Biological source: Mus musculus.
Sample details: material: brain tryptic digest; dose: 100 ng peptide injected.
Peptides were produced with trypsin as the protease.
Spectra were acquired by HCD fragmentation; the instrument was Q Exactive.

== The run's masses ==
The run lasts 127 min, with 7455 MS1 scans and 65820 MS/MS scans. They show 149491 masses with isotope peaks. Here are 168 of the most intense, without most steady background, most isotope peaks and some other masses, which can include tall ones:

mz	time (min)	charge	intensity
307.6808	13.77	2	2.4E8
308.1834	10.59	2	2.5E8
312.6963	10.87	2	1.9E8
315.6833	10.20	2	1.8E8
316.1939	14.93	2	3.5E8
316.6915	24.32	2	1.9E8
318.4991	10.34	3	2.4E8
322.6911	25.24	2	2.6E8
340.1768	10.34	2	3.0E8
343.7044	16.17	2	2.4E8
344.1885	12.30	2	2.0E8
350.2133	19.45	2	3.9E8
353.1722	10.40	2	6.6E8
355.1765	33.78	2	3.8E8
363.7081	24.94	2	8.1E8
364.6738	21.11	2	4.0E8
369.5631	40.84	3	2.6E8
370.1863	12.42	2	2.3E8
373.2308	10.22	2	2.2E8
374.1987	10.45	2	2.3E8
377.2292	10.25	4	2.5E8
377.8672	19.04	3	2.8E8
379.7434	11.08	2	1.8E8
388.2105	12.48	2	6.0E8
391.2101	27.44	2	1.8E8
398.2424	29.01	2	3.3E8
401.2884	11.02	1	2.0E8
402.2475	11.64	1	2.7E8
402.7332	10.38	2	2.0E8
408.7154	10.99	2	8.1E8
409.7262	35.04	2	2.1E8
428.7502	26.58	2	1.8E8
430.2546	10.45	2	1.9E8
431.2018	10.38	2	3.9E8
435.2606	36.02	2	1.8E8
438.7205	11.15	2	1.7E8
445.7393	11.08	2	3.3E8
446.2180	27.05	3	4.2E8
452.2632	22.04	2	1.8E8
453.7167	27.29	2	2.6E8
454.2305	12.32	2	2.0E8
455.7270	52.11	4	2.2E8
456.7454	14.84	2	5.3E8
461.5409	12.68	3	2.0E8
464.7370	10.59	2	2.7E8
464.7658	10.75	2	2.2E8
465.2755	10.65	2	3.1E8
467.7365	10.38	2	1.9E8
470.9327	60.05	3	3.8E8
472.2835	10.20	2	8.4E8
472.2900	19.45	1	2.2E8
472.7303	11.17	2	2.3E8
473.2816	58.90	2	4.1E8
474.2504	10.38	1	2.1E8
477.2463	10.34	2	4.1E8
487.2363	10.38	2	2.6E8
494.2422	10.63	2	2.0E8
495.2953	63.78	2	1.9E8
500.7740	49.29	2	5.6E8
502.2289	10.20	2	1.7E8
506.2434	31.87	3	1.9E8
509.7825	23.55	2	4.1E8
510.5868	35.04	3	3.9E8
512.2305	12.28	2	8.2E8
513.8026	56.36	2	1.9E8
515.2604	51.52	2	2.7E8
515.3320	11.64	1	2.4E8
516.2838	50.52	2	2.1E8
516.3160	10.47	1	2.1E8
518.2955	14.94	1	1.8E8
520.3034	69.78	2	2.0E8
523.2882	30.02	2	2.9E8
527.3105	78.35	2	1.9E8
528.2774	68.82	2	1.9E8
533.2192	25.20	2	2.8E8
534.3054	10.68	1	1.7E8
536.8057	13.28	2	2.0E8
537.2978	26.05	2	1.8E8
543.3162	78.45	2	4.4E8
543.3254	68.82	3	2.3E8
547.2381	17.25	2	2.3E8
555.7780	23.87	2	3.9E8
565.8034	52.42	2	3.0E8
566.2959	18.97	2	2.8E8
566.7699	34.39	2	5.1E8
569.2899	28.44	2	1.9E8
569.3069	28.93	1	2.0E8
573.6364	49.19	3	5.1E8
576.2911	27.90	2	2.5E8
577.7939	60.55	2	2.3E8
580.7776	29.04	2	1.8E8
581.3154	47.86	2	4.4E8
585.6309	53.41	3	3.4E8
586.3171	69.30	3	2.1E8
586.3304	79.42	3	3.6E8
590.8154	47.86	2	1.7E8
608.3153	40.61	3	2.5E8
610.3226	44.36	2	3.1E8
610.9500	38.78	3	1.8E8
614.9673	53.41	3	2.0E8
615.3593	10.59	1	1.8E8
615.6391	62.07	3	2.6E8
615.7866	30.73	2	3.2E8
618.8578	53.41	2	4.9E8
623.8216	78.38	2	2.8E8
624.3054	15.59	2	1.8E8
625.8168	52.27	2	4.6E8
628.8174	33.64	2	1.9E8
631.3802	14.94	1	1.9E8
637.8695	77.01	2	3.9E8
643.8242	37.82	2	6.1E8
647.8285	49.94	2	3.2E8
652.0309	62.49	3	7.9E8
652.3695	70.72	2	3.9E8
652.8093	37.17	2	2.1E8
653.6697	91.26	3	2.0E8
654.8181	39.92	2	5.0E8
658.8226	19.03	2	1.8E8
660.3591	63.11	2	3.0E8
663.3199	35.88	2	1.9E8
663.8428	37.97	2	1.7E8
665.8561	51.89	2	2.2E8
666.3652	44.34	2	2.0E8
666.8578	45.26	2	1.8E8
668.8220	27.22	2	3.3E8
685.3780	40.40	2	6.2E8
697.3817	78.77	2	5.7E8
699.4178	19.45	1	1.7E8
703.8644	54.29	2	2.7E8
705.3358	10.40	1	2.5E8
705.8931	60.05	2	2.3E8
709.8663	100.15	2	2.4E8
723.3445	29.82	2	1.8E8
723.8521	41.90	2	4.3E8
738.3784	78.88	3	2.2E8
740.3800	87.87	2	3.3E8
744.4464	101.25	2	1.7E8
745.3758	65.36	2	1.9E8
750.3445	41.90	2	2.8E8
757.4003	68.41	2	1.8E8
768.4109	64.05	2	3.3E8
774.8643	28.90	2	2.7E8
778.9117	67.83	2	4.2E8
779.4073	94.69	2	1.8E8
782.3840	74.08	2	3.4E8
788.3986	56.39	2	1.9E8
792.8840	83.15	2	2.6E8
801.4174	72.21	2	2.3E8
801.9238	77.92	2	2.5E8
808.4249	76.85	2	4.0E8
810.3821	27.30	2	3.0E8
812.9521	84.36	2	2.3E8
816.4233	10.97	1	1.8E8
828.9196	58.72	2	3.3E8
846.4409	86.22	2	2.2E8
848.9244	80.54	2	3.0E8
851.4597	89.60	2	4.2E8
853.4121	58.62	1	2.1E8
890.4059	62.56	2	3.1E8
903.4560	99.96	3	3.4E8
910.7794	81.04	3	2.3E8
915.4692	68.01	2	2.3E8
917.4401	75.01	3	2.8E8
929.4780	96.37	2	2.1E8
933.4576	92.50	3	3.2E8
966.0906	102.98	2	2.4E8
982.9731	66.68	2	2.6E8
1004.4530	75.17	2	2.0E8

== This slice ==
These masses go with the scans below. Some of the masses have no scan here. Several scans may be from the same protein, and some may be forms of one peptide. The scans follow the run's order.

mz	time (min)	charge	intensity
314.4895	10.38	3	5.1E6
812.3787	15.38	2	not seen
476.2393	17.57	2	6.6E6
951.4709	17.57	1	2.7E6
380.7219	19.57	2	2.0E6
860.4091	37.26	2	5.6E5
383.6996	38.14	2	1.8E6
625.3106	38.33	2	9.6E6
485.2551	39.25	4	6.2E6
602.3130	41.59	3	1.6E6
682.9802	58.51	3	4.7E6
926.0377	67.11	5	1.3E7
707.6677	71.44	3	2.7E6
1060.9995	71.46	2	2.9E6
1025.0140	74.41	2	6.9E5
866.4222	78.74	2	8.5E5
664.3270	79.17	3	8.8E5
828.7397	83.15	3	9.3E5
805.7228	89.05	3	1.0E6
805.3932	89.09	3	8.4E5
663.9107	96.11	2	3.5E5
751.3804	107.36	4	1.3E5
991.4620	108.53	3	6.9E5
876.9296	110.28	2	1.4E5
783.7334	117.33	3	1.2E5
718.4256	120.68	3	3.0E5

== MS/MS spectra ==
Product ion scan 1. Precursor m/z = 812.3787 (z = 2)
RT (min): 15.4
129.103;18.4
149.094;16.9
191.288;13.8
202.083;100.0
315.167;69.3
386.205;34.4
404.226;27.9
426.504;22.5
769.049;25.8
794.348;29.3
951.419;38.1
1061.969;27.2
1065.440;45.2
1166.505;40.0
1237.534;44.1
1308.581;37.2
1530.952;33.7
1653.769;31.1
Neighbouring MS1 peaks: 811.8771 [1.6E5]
Identified fragments:
m/z 404.226: y4+
m/z 951.419: y10+
m/z 1166.505: y12+
m/z 1237.534: y13+
m/z 1308.581: y14+
m/z 202.083: b2+
m/z 315.167: b3+
m/z 386.205: b4+
Potential peptides:
#1 SNIAATNSGSNSN(+0.98)GATR with an M+1 precursor, 70%
From: XK-related protein 4 (Xkr4, Q5GH67), if the peptide is right

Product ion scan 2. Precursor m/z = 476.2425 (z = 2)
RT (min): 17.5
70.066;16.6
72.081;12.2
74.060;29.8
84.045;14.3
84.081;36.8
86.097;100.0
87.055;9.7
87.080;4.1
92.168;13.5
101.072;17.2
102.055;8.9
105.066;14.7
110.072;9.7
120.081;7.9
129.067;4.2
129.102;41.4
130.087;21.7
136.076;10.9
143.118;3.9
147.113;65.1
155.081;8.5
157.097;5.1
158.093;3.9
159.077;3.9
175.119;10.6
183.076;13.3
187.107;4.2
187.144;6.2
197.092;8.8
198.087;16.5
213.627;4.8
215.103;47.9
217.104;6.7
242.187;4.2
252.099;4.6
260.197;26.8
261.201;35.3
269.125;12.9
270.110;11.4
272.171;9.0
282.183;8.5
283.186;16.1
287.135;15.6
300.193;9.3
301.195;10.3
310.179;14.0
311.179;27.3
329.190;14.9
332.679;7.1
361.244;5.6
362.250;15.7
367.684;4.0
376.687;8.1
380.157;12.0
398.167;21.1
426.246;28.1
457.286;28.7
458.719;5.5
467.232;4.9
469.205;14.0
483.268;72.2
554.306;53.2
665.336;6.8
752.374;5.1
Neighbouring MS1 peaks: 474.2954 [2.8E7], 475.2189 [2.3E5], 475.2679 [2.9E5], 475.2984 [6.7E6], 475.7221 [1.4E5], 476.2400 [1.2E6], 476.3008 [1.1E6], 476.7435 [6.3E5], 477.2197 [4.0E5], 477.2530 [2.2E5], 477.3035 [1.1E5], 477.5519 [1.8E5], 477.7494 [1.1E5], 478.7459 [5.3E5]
Identified fragments:
m/z 175.119: y1+
m/z 272.171: y2+
m/z 329.190: y3+
m/z 426.246: y4+
m/z 483.268: y5+
m/z 554.306: y6+
m/z 183.076: b2+
m/z 270.110: b3+
m/z 398.167: b4+
m/z 469.205: b5+
m/z 158.093: y1-NH3+
m/z 665.336: y7-NH3+
m/z 752.374: y8-NH3+
m/z 376.687: y8-NH3++
m/z 252.099: b3-H2O+
m/z 380.157: b4-H2O+
m/z 84.045: a1+
m/z 155.081: a2+
m/z 467.232: precursor-H2O++
m/z 269.125: internal ASQ-H2O
m/z 287.135: internal ASQ
m/z 70.066: immonium P
m/z 101.072: immonium Q
Potential peptides:
#1 (-17.03)-QASQAGPGPR, 99%
From: Synapsin-1 (Syn1, O88935)

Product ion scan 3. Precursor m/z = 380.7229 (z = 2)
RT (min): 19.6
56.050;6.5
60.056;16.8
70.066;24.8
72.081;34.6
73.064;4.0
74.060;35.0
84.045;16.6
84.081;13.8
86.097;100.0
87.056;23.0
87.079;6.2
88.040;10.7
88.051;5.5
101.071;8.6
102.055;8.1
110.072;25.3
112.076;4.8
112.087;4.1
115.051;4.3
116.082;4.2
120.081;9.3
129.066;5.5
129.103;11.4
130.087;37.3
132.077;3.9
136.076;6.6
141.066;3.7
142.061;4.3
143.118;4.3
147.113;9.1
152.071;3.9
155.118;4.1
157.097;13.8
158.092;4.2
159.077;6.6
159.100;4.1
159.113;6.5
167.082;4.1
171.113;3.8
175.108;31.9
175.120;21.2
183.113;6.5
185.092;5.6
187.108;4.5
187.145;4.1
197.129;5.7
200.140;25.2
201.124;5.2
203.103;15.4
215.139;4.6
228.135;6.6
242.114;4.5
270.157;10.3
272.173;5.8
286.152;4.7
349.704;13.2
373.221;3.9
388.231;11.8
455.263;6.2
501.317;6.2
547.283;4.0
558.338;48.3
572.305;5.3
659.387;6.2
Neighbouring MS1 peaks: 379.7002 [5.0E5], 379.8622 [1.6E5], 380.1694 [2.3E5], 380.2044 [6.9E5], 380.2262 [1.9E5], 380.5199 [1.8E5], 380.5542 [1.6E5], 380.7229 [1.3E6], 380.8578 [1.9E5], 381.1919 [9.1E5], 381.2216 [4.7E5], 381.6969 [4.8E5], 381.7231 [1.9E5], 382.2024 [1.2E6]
Identified fragments:
m/z 175.120: y1+
m/z 388.231: y3+
m/z 501.317: y4+
m/z 558.338: y5+
m/z 659.387: y6+
m/z 203.103: b2+
m/z 158.092: y1-NH3+
m/z 185.092: b2-H2O+
m/z 242.114: b3-H2O+
m/z 74.060: a1+
m/z 175.108: a2+
m/z 141.066: internal TG-H2O
m/z 143.118: internal GI-CO
m/z 159.077: internal TG
m/z 171.113: internal GI
m/z 200.140: internal IN-CO
m/z 228.135: internal IN
m/z 72.081: immonium V
m/z 86.097: immonium L/I
m/z 87.056: immonium N
m/z 112.087: immonium R-NH3
Potential peptides:
#1 TTGINVR, 99%
From: T-complex protein 1 subunit delta (Cct4, P80315)

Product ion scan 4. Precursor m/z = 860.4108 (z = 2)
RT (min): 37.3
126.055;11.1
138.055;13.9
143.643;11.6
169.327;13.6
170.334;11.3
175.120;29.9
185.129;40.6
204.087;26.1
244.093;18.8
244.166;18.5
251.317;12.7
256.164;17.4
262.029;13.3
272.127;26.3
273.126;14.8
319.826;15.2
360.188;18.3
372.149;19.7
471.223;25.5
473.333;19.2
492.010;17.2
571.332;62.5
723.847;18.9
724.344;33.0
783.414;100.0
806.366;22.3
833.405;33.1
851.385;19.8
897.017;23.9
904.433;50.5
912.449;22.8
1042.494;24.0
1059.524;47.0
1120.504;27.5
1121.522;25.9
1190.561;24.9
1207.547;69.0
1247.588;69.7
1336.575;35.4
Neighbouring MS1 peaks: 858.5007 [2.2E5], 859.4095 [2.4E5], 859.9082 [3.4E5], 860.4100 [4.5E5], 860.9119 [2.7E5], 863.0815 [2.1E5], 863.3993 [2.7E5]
Identified fragments:
m/z 175.120: y1+
m/z 833.405: y7+
m/z 904.433: y8+
m/z 1120.504: y10+
m/z 1207.547: y11+
m/z 1336.575: y12+
m/z 185.129: b2+
m/z 256.164: b3+
m/z 851.385: precursor-H2O++
Potential peptides:
#1 LAAQESSEAEDVTVDR, 99%
From: WASH complex subunit 2 (Washc2, Q6PGL7)

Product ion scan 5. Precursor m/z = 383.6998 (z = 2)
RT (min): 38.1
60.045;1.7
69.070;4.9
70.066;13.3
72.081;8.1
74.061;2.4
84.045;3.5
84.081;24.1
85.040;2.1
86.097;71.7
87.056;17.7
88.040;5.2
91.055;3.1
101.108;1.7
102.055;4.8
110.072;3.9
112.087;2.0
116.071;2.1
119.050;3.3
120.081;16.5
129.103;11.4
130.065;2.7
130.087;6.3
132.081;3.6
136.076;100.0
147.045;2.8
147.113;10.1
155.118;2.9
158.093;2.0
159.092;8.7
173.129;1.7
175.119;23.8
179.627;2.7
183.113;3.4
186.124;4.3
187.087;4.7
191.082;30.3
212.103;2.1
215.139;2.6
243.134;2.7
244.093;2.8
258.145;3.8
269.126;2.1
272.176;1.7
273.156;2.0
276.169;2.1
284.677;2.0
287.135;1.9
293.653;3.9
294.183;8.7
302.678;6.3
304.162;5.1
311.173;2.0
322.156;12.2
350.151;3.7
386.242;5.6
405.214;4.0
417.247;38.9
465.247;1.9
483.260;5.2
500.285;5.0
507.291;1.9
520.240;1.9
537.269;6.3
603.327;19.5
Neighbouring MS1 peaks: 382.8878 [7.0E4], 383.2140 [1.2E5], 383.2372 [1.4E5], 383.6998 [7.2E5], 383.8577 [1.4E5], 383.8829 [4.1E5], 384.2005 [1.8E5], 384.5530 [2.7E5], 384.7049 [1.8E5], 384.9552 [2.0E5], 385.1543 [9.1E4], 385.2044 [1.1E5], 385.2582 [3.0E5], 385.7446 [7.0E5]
Identified fragments: no assignments
Potential peptides: no reliable match

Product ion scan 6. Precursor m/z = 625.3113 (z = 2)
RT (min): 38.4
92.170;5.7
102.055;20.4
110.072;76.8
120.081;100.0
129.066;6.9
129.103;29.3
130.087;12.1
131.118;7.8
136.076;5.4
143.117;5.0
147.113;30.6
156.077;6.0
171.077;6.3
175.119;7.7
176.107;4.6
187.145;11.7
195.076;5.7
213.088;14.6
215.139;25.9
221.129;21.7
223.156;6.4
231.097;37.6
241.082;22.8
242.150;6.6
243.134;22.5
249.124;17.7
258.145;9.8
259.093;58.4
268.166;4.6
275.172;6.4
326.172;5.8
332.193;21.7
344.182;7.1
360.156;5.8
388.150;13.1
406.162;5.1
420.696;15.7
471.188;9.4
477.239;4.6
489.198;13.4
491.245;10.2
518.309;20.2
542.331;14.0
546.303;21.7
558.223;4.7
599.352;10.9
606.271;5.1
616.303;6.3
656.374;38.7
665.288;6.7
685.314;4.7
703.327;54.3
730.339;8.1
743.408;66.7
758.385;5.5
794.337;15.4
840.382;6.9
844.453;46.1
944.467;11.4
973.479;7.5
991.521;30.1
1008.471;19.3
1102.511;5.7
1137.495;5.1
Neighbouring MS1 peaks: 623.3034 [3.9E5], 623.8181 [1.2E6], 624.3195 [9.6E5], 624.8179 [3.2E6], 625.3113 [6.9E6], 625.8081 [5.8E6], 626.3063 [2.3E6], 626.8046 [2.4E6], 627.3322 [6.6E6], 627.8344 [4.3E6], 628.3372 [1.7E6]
Identified fragments:
m/z 147.113: y1+
m/z 275.172: y2+
m/z 332.193: y3+
m/z 542.331: y5+
m/z 599.352: y6+
m/z 656.374: y7+
m/z 743.408: y8+
m/z 844.453: y9+
m/z 991.521: y10+
m/z 259.093: b2+
m/z 406.162: b3+
m/z 129.103: y1-H2O+
m/z 130.087: y1-NH3+
m/z 258.145: y2-NH3+
m/z 241.082: b2-H2O+
m/z 388.150: b3-H2O+
m/z 489.198: b4-H2O+
m/z 102.055: a1+
m/z 231.097: a2+
m/z 616.303: precursor-H2O++
m/z 221.129: internal FT-CO
m/z 249.124: internal FT
m/z 268.166: internal GPL
m/z 120.081: immonium F
Potential peptides:
#1 EEFTSGGPLGQK, 99%
From: Platelet-activating factor acetylhydrolase IB subunit beta (Pafah1b1, P63005)

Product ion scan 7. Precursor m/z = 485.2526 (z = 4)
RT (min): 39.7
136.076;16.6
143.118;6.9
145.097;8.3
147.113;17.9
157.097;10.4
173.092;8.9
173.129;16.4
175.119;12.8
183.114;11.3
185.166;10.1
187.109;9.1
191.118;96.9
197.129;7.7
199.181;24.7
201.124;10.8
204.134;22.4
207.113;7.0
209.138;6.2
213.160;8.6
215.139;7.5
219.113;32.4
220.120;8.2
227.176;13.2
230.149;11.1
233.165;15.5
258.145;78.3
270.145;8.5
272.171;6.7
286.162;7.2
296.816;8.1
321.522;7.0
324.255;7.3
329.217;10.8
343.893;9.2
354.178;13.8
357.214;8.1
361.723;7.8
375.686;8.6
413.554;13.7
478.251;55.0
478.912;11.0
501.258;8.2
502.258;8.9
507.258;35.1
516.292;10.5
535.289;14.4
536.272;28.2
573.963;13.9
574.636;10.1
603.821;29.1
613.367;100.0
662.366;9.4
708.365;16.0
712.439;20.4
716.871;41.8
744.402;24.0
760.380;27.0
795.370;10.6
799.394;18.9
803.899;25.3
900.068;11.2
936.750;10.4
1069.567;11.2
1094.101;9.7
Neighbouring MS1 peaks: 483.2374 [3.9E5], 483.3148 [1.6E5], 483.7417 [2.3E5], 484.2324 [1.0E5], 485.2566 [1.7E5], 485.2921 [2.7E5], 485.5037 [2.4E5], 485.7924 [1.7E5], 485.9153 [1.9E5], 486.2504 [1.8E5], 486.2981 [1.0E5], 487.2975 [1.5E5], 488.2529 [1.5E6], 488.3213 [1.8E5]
Identified fragments:
m/z 147.113: y1+
m/z 204.134: y2+
m/z 286.162: y8+++
m/z 1069.567: y10+
m/z 535.289: y10++
m/z 603.821: y11++
m/z 716.871: y13++
m/z 478.251: y13+++
m/z 760.380: y14++
m/z 507.258: y14+++
m/z 803.899: y15++
m/z 536.272: y15+++
m/z 573.963: y16+++
m/z 219.113: b2+
m/z 413.554: b11+++
m/z 187.109: y2-NH3+
m/z 708.365: y13-NH3++
m/z 191.118: a2+
m/z 173.129: internal LS-CO
m/z 183.114: internal LS-H2O
m/z 201.124: internal LS
Potential peptides:
#1 AFLSSPEHVNRPINGN(+0.98)GK, 55%
#2 AFLSSPEHVNRPIN(+0.98)GNGK, 30%
#3 AFLSSPEHVN(+0.98)RPINGNGK, 10%
From: Glutathione S-transferase P 1 (Gstp1, P19157) (or a close relative)

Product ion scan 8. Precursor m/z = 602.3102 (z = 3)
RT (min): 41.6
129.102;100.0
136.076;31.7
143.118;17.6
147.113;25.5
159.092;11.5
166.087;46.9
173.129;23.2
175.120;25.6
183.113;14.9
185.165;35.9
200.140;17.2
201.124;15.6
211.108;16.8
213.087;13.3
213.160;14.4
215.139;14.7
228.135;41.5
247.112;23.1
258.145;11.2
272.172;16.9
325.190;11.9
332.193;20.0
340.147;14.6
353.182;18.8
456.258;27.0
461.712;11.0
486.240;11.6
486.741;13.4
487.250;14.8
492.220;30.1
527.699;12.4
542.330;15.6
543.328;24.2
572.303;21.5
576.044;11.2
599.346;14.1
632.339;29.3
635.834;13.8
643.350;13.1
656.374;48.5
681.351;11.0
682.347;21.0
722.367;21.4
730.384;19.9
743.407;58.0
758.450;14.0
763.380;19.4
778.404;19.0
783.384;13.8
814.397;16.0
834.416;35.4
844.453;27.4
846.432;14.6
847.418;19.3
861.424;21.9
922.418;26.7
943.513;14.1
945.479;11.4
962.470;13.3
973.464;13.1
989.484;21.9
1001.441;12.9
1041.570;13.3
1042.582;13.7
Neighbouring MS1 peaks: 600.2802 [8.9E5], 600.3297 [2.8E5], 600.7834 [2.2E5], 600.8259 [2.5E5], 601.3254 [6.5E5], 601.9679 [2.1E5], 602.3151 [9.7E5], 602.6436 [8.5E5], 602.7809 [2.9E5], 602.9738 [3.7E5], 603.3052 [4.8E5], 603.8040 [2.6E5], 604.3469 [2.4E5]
Relative to scan 6, the neutral mass is about 555.30 Da heavier. Recurring here: that scan's y1+, y3+, y5+, y6+, y7+, y8+ and y9+. Shifted by that mass: scan 6's b2+ to 814.397 (b7+ here).
Identified fragments:
m/z 147.113: y1+
m/z 332.193: y3+
m/z 542.330: y5+
m/z 599.346: y6+
m/z 656.374: y7+
m/z 743.407: y8+
m/z 844.453: y9+
m/z 228.135: b2+
m/z 814.397: b7+
m/z 129.102: y1-H2O+
m/z 258.145: y2-NH3+
m/z 211.108: b2-NH3+
m/z 340.147: b3-NH3+
m/z 200.140: a2+
Potential peptides:
#1 LNEAKEEFTSGGPLGQK, 99%
From: Platelet-activating factor acetylhydrolase IB subunit beta (Pafah1b1, P63005)

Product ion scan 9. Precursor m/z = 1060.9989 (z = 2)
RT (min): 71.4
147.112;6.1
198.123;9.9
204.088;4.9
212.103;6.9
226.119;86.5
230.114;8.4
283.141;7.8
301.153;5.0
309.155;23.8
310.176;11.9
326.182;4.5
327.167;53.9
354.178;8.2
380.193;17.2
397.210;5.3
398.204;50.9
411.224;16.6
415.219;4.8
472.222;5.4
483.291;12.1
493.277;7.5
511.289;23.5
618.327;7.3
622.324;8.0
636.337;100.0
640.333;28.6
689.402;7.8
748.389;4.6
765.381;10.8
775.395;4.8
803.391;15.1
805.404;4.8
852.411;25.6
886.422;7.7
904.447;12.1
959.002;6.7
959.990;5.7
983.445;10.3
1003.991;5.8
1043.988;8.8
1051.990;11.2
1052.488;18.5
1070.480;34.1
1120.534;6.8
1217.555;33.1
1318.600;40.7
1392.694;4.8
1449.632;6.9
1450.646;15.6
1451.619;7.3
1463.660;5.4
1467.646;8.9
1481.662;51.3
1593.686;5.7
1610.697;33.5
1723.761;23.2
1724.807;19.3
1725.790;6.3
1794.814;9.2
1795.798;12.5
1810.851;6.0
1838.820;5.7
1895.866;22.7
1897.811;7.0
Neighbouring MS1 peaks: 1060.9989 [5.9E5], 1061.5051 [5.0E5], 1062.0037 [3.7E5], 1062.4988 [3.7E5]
Identified fragments:
m/z 147.112: y1+
m/z 310.176: y2+
m/z 411.224: y3+
m/z 636.337: y5+
m/z 765.381: y6+
m/z 852.411: y7+
m/z 983.445: y8+
m/z 1070.480: y9+
m/z 1217.555: y10+
m/z 1318.600: y11+
m/z 1481.662: y12+
m/z 1610.697: y13+
m/z 1723.761: y14+
m/z 1794.814: y15+
m/z 1895.866: y16+
m/z 226.119: b2+
m/z 327.167: b3+
m/z 398.204: b4+
m/z 511.289: b5+
m/z 640.333: b6+
m/z 803.391: b7+
m/z 904.447: b8+
m/z 618.327: y5-H2O+
m/z 1463.660: y12-H2O+
m/z 1593.686: y13-NH3+
m/z 309.155: b3-H2O+
m/z 380.193: b4-H2O+
m/z 493.277: b5-H2O+
m/z 622.324: b6-H2O+
m/z 886.422: b8-H2O+
m/z 1120.534: b10-H2O+
m/z 1467.646: b13-H2O+
m/z 198.123: a2+
m/z 483.291: a5+
m/z 775.395: a7+
m/z 1051.990: precursor-H2O++
m/z 1052.488: precursor-NH3++
m/z 212.103: internal QT-H2O
m/z 230.114: internal QT
m/z 283.141: internal QTA-H2O
m/z 301.153: internal QTA
m/z 415.219: internal TALE
Potential peptides:
#1 PQTALEYTFSMSEPQTYK, 99%
From: Sodium/potassium-transporting ATPase subunit beta-3 (Atp1b3, P97370)

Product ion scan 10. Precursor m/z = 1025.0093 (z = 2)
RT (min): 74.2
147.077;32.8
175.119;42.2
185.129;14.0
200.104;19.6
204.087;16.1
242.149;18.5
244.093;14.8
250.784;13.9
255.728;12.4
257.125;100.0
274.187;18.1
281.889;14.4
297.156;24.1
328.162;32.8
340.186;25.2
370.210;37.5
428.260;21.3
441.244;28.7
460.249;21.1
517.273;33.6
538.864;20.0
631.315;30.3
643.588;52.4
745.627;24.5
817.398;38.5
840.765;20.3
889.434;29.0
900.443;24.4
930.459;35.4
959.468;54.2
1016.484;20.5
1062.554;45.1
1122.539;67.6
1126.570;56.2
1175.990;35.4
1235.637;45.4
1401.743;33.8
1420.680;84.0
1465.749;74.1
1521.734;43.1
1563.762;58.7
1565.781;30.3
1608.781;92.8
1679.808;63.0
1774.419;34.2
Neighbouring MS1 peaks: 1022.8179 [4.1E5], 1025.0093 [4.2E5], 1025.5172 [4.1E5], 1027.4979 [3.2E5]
Identified fragments:
m/z 175.119: y1+
m/z 460.249: y4+
m/z 517.273: y5+
m/z 631.315: y6+
m/z 817.398: y7+
m/z 959.468: y9+
m/z 1122.539: y10+
m/z 1235.637: y11+
m/z 1420.680: y13+
m/z 1521.734: y14+
m/z 1608.781: y15+
m/z 1679.808: y16+
m/z 257.125: b3+
m/z 370.210: b4+
m/z 441.244: b5+
m/z 1016.484: precursor-NH3++
m/z 185.129: internal IA
m/z 200.104: internal AQ
m/z 242.149: internal QI
Potential peptides:
#1 GAQIASTGQLYAAWNGGLDR, 99%
From: Brevican core protein (Bcan, Q61361)

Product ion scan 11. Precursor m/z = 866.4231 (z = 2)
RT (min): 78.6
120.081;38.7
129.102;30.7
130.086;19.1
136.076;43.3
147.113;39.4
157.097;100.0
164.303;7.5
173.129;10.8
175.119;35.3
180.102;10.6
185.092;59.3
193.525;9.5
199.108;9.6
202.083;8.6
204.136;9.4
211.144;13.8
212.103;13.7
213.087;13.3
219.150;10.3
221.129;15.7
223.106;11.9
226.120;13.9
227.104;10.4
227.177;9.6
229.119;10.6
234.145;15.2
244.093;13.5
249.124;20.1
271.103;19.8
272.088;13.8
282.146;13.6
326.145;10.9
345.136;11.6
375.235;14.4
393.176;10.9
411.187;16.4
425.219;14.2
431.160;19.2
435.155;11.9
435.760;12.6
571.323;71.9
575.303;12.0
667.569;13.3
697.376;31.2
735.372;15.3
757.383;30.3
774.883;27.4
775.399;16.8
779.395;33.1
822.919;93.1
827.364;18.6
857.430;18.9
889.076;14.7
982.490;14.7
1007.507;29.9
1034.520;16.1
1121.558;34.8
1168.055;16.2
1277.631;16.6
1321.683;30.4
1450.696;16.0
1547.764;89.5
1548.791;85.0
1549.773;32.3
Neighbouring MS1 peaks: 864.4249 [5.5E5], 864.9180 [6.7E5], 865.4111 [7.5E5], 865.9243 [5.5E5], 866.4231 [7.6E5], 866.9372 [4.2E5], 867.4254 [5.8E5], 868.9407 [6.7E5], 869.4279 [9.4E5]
Identified fragments:
m/z 175.119: y1+
m/z 375.235: y3+
m/z 779.395: y7+
m/z 1007.507: y9+
m/z 1121.558: y10+
m/z 1321.683: y12+
m/z 1450.696: y13+
m/z 1547.764: y14+
m/z 822.919: y15++
m/z 185.092: b2+
m/z 282.146: b3+
m/z 411.187: b4+
m/z 393.176: b4-H2O+
m/z 157.097: a2+
m/z 857.430: precursor-H2O++
m/z 199.108: internal PE-CO
m/z 227.104: internal PE
m/z 229.119: internal DL
m/z 120.081: immonium F
Potential peptides:
#1 SPPESLNDLGAFESLR, 90%
From: Syndetin (Vps50, Q8CI71)

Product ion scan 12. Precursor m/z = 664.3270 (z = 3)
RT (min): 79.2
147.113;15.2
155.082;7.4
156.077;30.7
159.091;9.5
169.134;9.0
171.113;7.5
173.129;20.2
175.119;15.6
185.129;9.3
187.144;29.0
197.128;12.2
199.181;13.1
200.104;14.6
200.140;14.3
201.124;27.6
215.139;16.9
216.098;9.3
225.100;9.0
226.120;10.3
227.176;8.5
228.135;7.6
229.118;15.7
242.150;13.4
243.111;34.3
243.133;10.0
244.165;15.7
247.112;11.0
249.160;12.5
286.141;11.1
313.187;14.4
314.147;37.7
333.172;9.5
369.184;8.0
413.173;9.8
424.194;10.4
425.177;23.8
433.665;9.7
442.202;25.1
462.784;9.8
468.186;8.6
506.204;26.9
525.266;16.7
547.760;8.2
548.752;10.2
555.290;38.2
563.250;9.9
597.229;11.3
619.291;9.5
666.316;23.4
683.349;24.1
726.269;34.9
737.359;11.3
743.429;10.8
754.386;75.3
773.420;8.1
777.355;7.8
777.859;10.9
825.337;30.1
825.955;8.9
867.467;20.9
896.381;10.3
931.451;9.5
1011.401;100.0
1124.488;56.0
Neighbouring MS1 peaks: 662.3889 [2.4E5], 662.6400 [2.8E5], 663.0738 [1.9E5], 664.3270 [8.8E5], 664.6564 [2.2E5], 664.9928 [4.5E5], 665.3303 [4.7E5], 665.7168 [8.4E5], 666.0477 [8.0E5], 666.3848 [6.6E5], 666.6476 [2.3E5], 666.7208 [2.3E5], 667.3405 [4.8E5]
Identified fragments:
m/z 156.077: y1+
m/z 243.111: y2+
m/z 314.147: y3+
m/z 442.202: y4+
m/z 555.290: y5+
m/z 683.349: y6+
m/z 754.386: y7+
m/z 867.467: y8+
m/z 468.186: b4+
m/z 597.229: b5+
m/z 726.269: b6+
m/z 825.337: b7+
m/z 413.173: b7++
m/z 896.381: b8+
m/z 1011.401: b9+
m/z 506.204: b9++
m/z 1124.488: b10+
m/z 619.291: b11++
m/z 225.100: y2-H2O+
m/z 424.194: y4-H2O+
m/z 425.177: y4-NH3+
m/z 666.316: y6-NH3+
m/z 333.172: y6-H2O++
m/z 737.359: y7-NH3+
m/z 369.184: y7-NH3++
m/z 171.113: internal VA
m/z 185.129: internal LA
m/z 199.181: internal LL-CO
m/z 200.104: internal AQ
m/z 201.124: internal EV-CO
m/z 227.176: internal LL
m/z 229.118: internal EV
m/z 242.150: internal QI
m/z 286.141: internal VAD
m/z 313.187: internal LAQ
Potential peptides:
#1 SNHEEEVADLLAQIQASH, 99%
From: Neurofilament medium polypeptide (Nefm, P08553)

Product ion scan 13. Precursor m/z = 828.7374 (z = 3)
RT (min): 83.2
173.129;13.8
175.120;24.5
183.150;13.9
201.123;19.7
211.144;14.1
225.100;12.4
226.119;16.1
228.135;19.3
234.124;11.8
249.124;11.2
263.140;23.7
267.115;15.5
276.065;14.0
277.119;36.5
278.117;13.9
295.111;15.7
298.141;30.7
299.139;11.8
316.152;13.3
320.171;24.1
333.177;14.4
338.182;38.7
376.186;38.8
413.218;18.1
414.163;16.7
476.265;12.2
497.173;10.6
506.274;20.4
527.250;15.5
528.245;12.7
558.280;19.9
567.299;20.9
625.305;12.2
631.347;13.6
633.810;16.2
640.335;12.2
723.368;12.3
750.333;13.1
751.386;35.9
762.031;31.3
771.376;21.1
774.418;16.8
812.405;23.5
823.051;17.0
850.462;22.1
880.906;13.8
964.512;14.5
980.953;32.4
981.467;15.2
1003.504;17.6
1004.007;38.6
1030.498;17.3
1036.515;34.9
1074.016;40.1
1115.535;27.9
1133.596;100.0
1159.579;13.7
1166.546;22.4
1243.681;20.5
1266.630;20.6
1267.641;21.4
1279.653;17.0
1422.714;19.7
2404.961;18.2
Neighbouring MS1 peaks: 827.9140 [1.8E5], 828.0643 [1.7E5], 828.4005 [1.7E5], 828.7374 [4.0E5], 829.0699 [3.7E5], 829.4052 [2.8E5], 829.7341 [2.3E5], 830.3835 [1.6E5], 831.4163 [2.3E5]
Identified fragments:
m/z 175.120: y1+
m/z 751.386: y6+
m/z 850.462: y7+
m/z 1133.596: y9+
m/z 567.299: y9++
m/z 631.347: y10++
m/z 980.953: y15++
m/z 1030.498: y16++
m/z 1074.016: y17++
m/z 762.031: y18+++
m/z 201.123: b2+
m/z 338.182: b3+
m/z 320.171: b3-H2O+
m/z 506.274: b5-H2O+
m/z 173.129: a2+
m/z 823.051: precursor-NH3+++
Potential peptides:
#1 SLHSVYNFC(+57.02)DKPWVFAQMVR, 90%
From: Synapsin-1 (Syn1, O88935)

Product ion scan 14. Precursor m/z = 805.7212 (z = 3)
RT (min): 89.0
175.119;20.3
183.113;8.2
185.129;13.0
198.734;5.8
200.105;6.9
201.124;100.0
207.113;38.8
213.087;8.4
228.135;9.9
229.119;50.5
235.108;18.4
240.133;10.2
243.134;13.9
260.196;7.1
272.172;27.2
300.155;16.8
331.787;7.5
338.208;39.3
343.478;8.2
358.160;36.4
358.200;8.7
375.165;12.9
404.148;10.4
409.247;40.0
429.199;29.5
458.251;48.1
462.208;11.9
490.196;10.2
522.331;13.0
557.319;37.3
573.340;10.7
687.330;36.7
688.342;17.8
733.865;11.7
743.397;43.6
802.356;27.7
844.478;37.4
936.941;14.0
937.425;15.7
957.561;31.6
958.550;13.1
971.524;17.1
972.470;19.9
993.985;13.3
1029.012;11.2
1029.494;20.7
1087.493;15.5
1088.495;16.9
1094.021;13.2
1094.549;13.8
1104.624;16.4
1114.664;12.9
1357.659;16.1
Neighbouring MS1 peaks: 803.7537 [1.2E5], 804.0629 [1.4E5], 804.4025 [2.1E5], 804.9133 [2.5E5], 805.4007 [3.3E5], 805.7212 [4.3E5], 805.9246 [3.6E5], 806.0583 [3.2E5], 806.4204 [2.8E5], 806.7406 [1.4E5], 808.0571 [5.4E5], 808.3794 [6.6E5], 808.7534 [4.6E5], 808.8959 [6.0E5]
Identified fragments:
m/z 175.119: y1+
m/z 272.172: y2+
m/z 458.251: y3+
m/z 557.319: y4+
m/z 743.397: y5+
m/z 937.425: y14++
m/z 993.985: y15++
m/z 1029.494: y16++
m/z 1094.021: y17++
m/z 229.119: b2+
m/z 358.160: b3+
m/z 429.199: b4+
m/z 201.124: a2+
m/z 185.129: internal AL
m/z 243.134: internal LE
Potential peptides:
#1 DLEALEEEKEQ(+0.98)EDLWVWPR, 45%
#2 DLEALEEEKEQEDLWVWPR with an M+1 precursor, 15%
From: Brevican core protein (Bcan, Q61361), if the peptide is right

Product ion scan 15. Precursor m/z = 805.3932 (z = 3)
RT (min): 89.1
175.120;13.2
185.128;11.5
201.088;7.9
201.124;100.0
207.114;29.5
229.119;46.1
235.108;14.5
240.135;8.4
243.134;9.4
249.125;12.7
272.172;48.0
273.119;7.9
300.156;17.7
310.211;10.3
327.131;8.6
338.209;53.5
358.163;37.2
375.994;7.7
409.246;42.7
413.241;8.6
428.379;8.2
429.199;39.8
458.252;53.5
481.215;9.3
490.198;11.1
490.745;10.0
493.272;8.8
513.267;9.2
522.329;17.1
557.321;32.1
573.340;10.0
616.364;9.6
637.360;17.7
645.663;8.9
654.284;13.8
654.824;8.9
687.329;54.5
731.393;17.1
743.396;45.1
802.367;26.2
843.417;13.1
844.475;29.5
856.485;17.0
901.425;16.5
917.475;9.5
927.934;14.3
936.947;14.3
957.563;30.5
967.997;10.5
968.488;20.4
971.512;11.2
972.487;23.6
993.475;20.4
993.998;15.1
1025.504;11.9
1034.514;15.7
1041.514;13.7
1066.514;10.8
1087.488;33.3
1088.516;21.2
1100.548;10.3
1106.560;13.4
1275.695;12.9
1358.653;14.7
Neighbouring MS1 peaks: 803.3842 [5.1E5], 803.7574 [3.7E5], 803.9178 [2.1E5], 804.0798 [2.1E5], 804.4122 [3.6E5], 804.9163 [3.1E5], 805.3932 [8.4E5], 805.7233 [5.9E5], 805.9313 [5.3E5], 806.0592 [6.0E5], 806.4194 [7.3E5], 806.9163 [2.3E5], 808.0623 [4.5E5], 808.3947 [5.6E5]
Identified fragments:
m/z 175.120: y1+
m/z 272.172: y2+
m/z 458.252: y3+
m/z 557.321: y4+
m/z 743.396: y5+
m/z 856.485: y6+
m/z 971.512: y7+
m/z 1100.548: y8+
m/z 936.947: y14++
m/z 229.119: b2+
m/z 358.163: b3+
m/z 429.199: b4+
m/z 927.934: y14-H2O++
m/z 201.124: a2+
Potential peptides:
#1 DLEALEEEKEQEDLWVWPR, 99%
From: Brevican core protein (Bcan, Q61361)

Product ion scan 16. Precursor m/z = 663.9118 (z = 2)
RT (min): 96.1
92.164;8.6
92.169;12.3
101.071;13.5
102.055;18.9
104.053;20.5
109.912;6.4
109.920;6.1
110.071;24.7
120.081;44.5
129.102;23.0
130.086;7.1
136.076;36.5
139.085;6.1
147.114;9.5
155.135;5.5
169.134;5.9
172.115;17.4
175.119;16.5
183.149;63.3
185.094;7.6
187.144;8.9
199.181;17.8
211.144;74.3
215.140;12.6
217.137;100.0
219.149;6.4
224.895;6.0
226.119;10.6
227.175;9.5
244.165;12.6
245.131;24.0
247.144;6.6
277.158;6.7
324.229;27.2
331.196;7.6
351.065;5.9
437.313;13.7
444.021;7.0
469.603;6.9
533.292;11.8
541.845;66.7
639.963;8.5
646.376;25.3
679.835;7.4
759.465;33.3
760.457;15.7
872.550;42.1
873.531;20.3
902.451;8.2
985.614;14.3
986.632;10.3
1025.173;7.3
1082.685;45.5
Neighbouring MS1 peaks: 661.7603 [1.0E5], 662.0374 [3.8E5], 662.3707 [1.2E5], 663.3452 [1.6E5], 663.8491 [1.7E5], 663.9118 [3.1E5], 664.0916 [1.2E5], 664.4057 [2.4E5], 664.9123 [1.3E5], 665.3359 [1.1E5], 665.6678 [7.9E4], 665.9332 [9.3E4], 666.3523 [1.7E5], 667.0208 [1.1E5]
Identified fragments:
m/z 147.114: y1+
m/z 244.165: y2+
m/z 331.196: y3+
m/z 533.292: y5+
m/z 646.376: y6+
m/z 759.465: y7+
m/z 872.550: y8+
m/z 985.614: y9+
m/z 1082.685: y10+
m/z 541.845: y10++
m/z 245.131: b2+
m/z 129.102: y1-H2O+
m/z 130.086: y1-NH3+
m/z 217.137: a2+
m/z 183.149: internal IP-CO
m/z 185.094: internal SP
m/z 187.144: internal LT-CO
m/z 199.181: internal LI-CO
m/z 211.144: internal IP
m/z 215.140: internal LT
m/z 227.175: internal LI
m/z 324.229: internal IPL
m/z 437.313: internal IPLI
m/z 104.053: immonium M
Potential peptides:
#1 MIPLILLTTSPK, 99%
From: NADH-ubiquinone oxidoreductase chain 4 (Mtnd4, P03911)

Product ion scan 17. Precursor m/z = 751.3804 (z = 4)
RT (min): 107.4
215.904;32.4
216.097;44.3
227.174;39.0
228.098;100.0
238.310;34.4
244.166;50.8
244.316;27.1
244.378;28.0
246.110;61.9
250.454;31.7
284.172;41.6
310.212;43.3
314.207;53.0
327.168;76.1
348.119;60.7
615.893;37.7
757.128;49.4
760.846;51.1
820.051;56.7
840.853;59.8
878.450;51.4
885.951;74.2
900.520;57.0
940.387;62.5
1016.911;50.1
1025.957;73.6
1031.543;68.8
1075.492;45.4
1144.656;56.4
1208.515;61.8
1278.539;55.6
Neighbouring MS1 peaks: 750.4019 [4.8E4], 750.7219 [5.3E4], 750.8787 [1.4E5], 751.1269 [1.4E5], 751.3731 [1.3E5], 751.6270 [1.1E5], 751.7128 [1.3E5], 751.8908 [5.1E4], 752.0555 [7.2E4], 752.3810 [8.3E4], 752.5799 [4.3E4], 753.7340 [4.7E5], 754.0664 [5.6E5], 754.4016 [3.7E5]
Identified fragments:
m/z 284.172: y2+
m/z 1278.539: y10+
m/z 760.846: y12++
m/z 840.853: y13++
m/z 940.387: y16++
m/z 820.051: y22+++
m/z 246.110: b3+
m/z 228.098: b3-H2O+
m/z 327.168: b4-H2O+
m/z 310.212: internal PLV
Potential peptides:
#1 SGTVPTPLVVGLGAAC(+57.02)ELAQQEMEYDHK with an M+2 precursor, 90%
From: Cysteine desulfurase (Nfs1, Q9Z1J3)

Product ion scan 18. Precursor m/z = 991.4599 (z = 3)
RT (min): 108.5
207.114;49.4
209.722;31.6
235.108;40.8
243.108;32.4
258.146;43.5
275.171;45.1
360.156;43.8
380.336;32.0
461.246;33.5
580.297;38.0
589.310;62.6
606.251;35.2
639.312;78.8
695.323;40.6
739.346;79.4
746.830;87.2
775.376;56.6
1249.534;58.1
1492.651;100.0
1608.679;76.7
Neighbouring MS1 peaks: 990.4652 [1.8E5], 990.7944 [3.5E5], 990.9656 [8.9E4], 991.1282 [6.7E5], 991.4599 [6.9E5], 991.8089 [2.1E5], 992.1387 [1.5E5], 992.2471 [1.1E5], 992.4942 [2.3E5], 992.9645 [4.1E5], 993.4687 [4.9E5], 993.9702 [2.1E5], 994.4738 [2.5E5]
Identified fragments: no assignments
Potential peptides: no confident match

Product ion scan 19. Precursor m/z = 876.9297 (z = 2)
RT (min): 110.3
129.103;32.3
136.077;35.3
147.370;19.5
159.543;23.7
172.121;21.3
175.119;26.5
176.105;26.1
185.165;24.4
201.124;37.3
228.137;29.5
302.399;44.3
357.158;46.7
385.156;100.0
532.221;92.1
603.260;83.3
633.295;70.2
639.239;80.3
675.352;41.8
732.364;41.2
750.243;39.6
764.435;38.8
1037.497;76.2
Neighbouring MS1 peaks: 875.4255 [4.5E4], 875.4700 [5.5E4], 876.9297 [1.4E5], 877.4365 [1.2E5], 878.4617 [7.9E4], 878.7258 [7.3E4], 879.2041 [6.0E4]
Identified fragments:
m/z 175.119: y1+
m/z 633.295: y6+
m/z 732.364: y7+
m/z 1037.497: y10+
m/z 385.156: b4+
m/z 532.221: b5+
m/z 603.260: b6+
m/z 357.158: a4+
Potential peptides:
#1 C(+39.99)AAVFALGTFVGNSAER, 35%
From: Regulatory-associated protein of mTOR (Rptor, Q8K4Q0), if the peptide is right

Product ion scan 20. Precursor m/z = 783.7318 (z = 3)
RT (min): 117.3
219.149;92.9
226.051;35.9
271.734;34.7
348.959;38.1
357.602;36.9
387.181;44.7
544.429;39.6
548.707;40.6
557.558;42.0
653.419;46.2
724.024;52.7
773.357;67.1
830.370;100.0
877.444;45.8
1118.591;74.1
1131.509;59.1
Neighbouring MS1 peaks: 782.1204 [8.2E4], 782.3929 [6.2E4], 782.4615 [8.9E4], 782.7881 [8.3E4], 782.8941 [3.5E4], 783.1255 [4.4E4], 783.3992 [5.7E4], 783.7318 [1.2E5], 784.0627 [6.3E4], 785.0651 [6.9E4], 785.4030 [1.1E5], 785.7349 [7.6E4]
Identified fragments:
m/z 773.357: y8+
m/z 387.181: y8++
m/z 830.370: y9+
m/z 1131.509: y12+
m/z 1118.591: b10+
m/z 219.149: a2+
Potential peptides:
#1 VFGLNTLMEIVTEAGPGSGEGNR with an M+1 precursor, 60%
From: MAP kinase-activating death domain protein (Madd, Q80U28), if the peptide is right

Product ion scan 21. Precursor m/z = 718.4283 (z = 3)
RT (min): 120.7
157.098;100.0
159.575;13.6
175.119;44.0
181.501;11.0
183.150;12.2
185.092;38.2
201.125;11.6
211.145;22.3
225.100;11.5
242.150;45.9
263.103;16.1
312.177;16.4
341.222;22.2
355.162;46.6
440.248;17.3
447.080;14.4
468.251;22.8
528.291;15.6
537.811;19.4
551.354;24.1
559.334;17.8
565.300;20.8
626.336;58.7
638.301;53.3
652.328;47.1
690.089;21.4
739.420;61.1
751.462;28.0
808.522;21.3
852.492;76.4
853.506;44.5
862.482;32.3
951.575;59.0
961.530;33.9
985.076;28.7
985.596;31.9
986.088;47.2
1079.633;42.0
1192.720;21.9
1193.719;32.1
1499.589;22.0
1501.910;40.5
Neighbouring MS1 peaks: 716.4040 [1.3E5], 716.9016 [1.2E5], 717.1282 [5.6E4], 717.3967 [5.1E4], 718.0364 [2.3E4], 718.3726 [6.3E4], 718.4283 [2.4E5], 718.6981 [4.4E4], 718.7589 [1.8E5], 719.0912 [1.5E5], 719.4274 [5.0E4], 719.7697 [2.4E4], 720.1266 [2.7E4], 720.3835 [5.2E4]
Identified fragments:
m/z 175.119: y1+
m/z 312.177: y2+
m/z 626.336: y5+
m/z 739.420: y6+
m/z 852.492: y7+
m/z 951.575: y8+
m/z 1079.633: y9+
m/z 1192.720: y10+
m/z 1501.910: y13+
m/z 751.462: y13++
m/z 985.076: y17++
m/z 185.092: b2+
m/z 652.328: b6+
m/z 862.482: b8+
m/z 961.530: b9+
m/z 157.098: a2+
m/z 183.150: internal LP-CO
m/z 201.125: internal LS
m/z 211.145: internal LP
m/z 242.150: internal QL
m/z 355.162: internal PEQ
m/z 551.354: internal PIVLQ
m/z 565.300: internal PPEQL
m/z 1193.719: y10+ M+1
Potential peptides:
#1 SPPEQLPIVLQVLLSQVHR, 99%
From: Regulatory-associated protein of mTOR (Rptor, Q8K4Q0)

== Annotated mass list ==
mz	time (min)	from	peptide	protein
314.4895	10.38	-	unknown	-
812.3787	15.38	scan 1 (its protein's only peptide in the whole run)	SNIAATNSGSNSN(+0.98)GATR with an M+1 precursor (uncertain)	Xkr4, if the peptide is right (rests on one peptide)
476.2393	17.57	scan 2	(-17.03)-QASQAGPGPR	Syn1
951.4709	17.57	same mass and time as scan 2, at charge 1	(-17.03)-QASQAGPGPR	Syn1
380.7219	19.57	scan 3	TTGINVR	Cct4
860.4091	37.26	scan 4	LAAQESSEAEDVTVDR	Washc2
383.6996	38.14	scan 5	unknown	-
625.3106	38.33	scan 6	EEFTSGGPLGQK	Pafah1b1
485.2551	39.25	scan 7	AFLSSPEHVNRPINGN(+0.98)GK (site uncertain)	Gstp1 (or a close relative)
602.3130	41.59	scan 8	LNEAKEEFTSGGPLGQK	Pafah1b1
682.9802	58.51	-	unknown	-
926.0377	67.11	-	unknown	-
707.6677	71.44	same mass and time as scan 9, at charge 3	PQTALEYTFSMSEPQTYK	Atp1b3
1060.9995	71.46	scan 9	PQTALEYTFSMSEPQTYK	Atp1b3
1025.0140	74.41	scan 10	GAQIASTGQLYAAWNGGLDR	Bcan
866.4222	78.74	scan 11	SPPESLNDLGAFESLR	Vps50
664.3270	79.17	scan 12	SNHEEEVADLLAQIQASH	Nefm
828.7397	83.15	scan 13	SLHSVYNFC(+57.02)DKPWVFAQMVR	Syn1
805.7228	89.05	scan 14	DLEALEEEKEQ(+0.98)EDLWVWPR (only a guess)	Bcan, if the peptide is right
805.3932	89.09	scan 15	DLEALEEEKEQEDLWVWPR	Bcan
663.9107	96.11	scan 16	MIPLILLTTSPK	Mtnd4
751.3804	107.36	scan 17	SGTVPTPLVVGLGAAC(+57.02)ELAQQEMEYDHK with an M+2 precursor	Nfs1
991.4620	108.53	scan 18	unknown	-
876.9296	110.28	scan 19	C(+39.99)AAVFALGTFVGNSAER (only a guess)	Rptor, if the peptide is right
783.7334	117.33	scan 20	VFGLNTLMEIVTEAGPGSGEGNR with an M+1 precursor (uncertain)	Madd, if the peptide is right
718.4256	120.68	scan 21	SPPEQLPIVLQVLLSQVHR	Rptor

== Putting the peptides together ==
- Scans 2 and 13: 2 peptides of Synapsin-1 (Syn1, O88935). These scans cover residues 215-234 and 603-612 of its 706 residues.
- Scans 6 and 8: 2 peptides of Platelet-activating factor acetylhydrolase IB subunit beta (Pafah1b1, P63005). These scans cover residues 72-88 of its 410 residues.
- Scans 10 and 15: 2 peptides of Brevican core protein (Bcan, Q61361). These scans cover residues 280-299 and 456-474 of its 883 residues. Scan 14 may belong here too.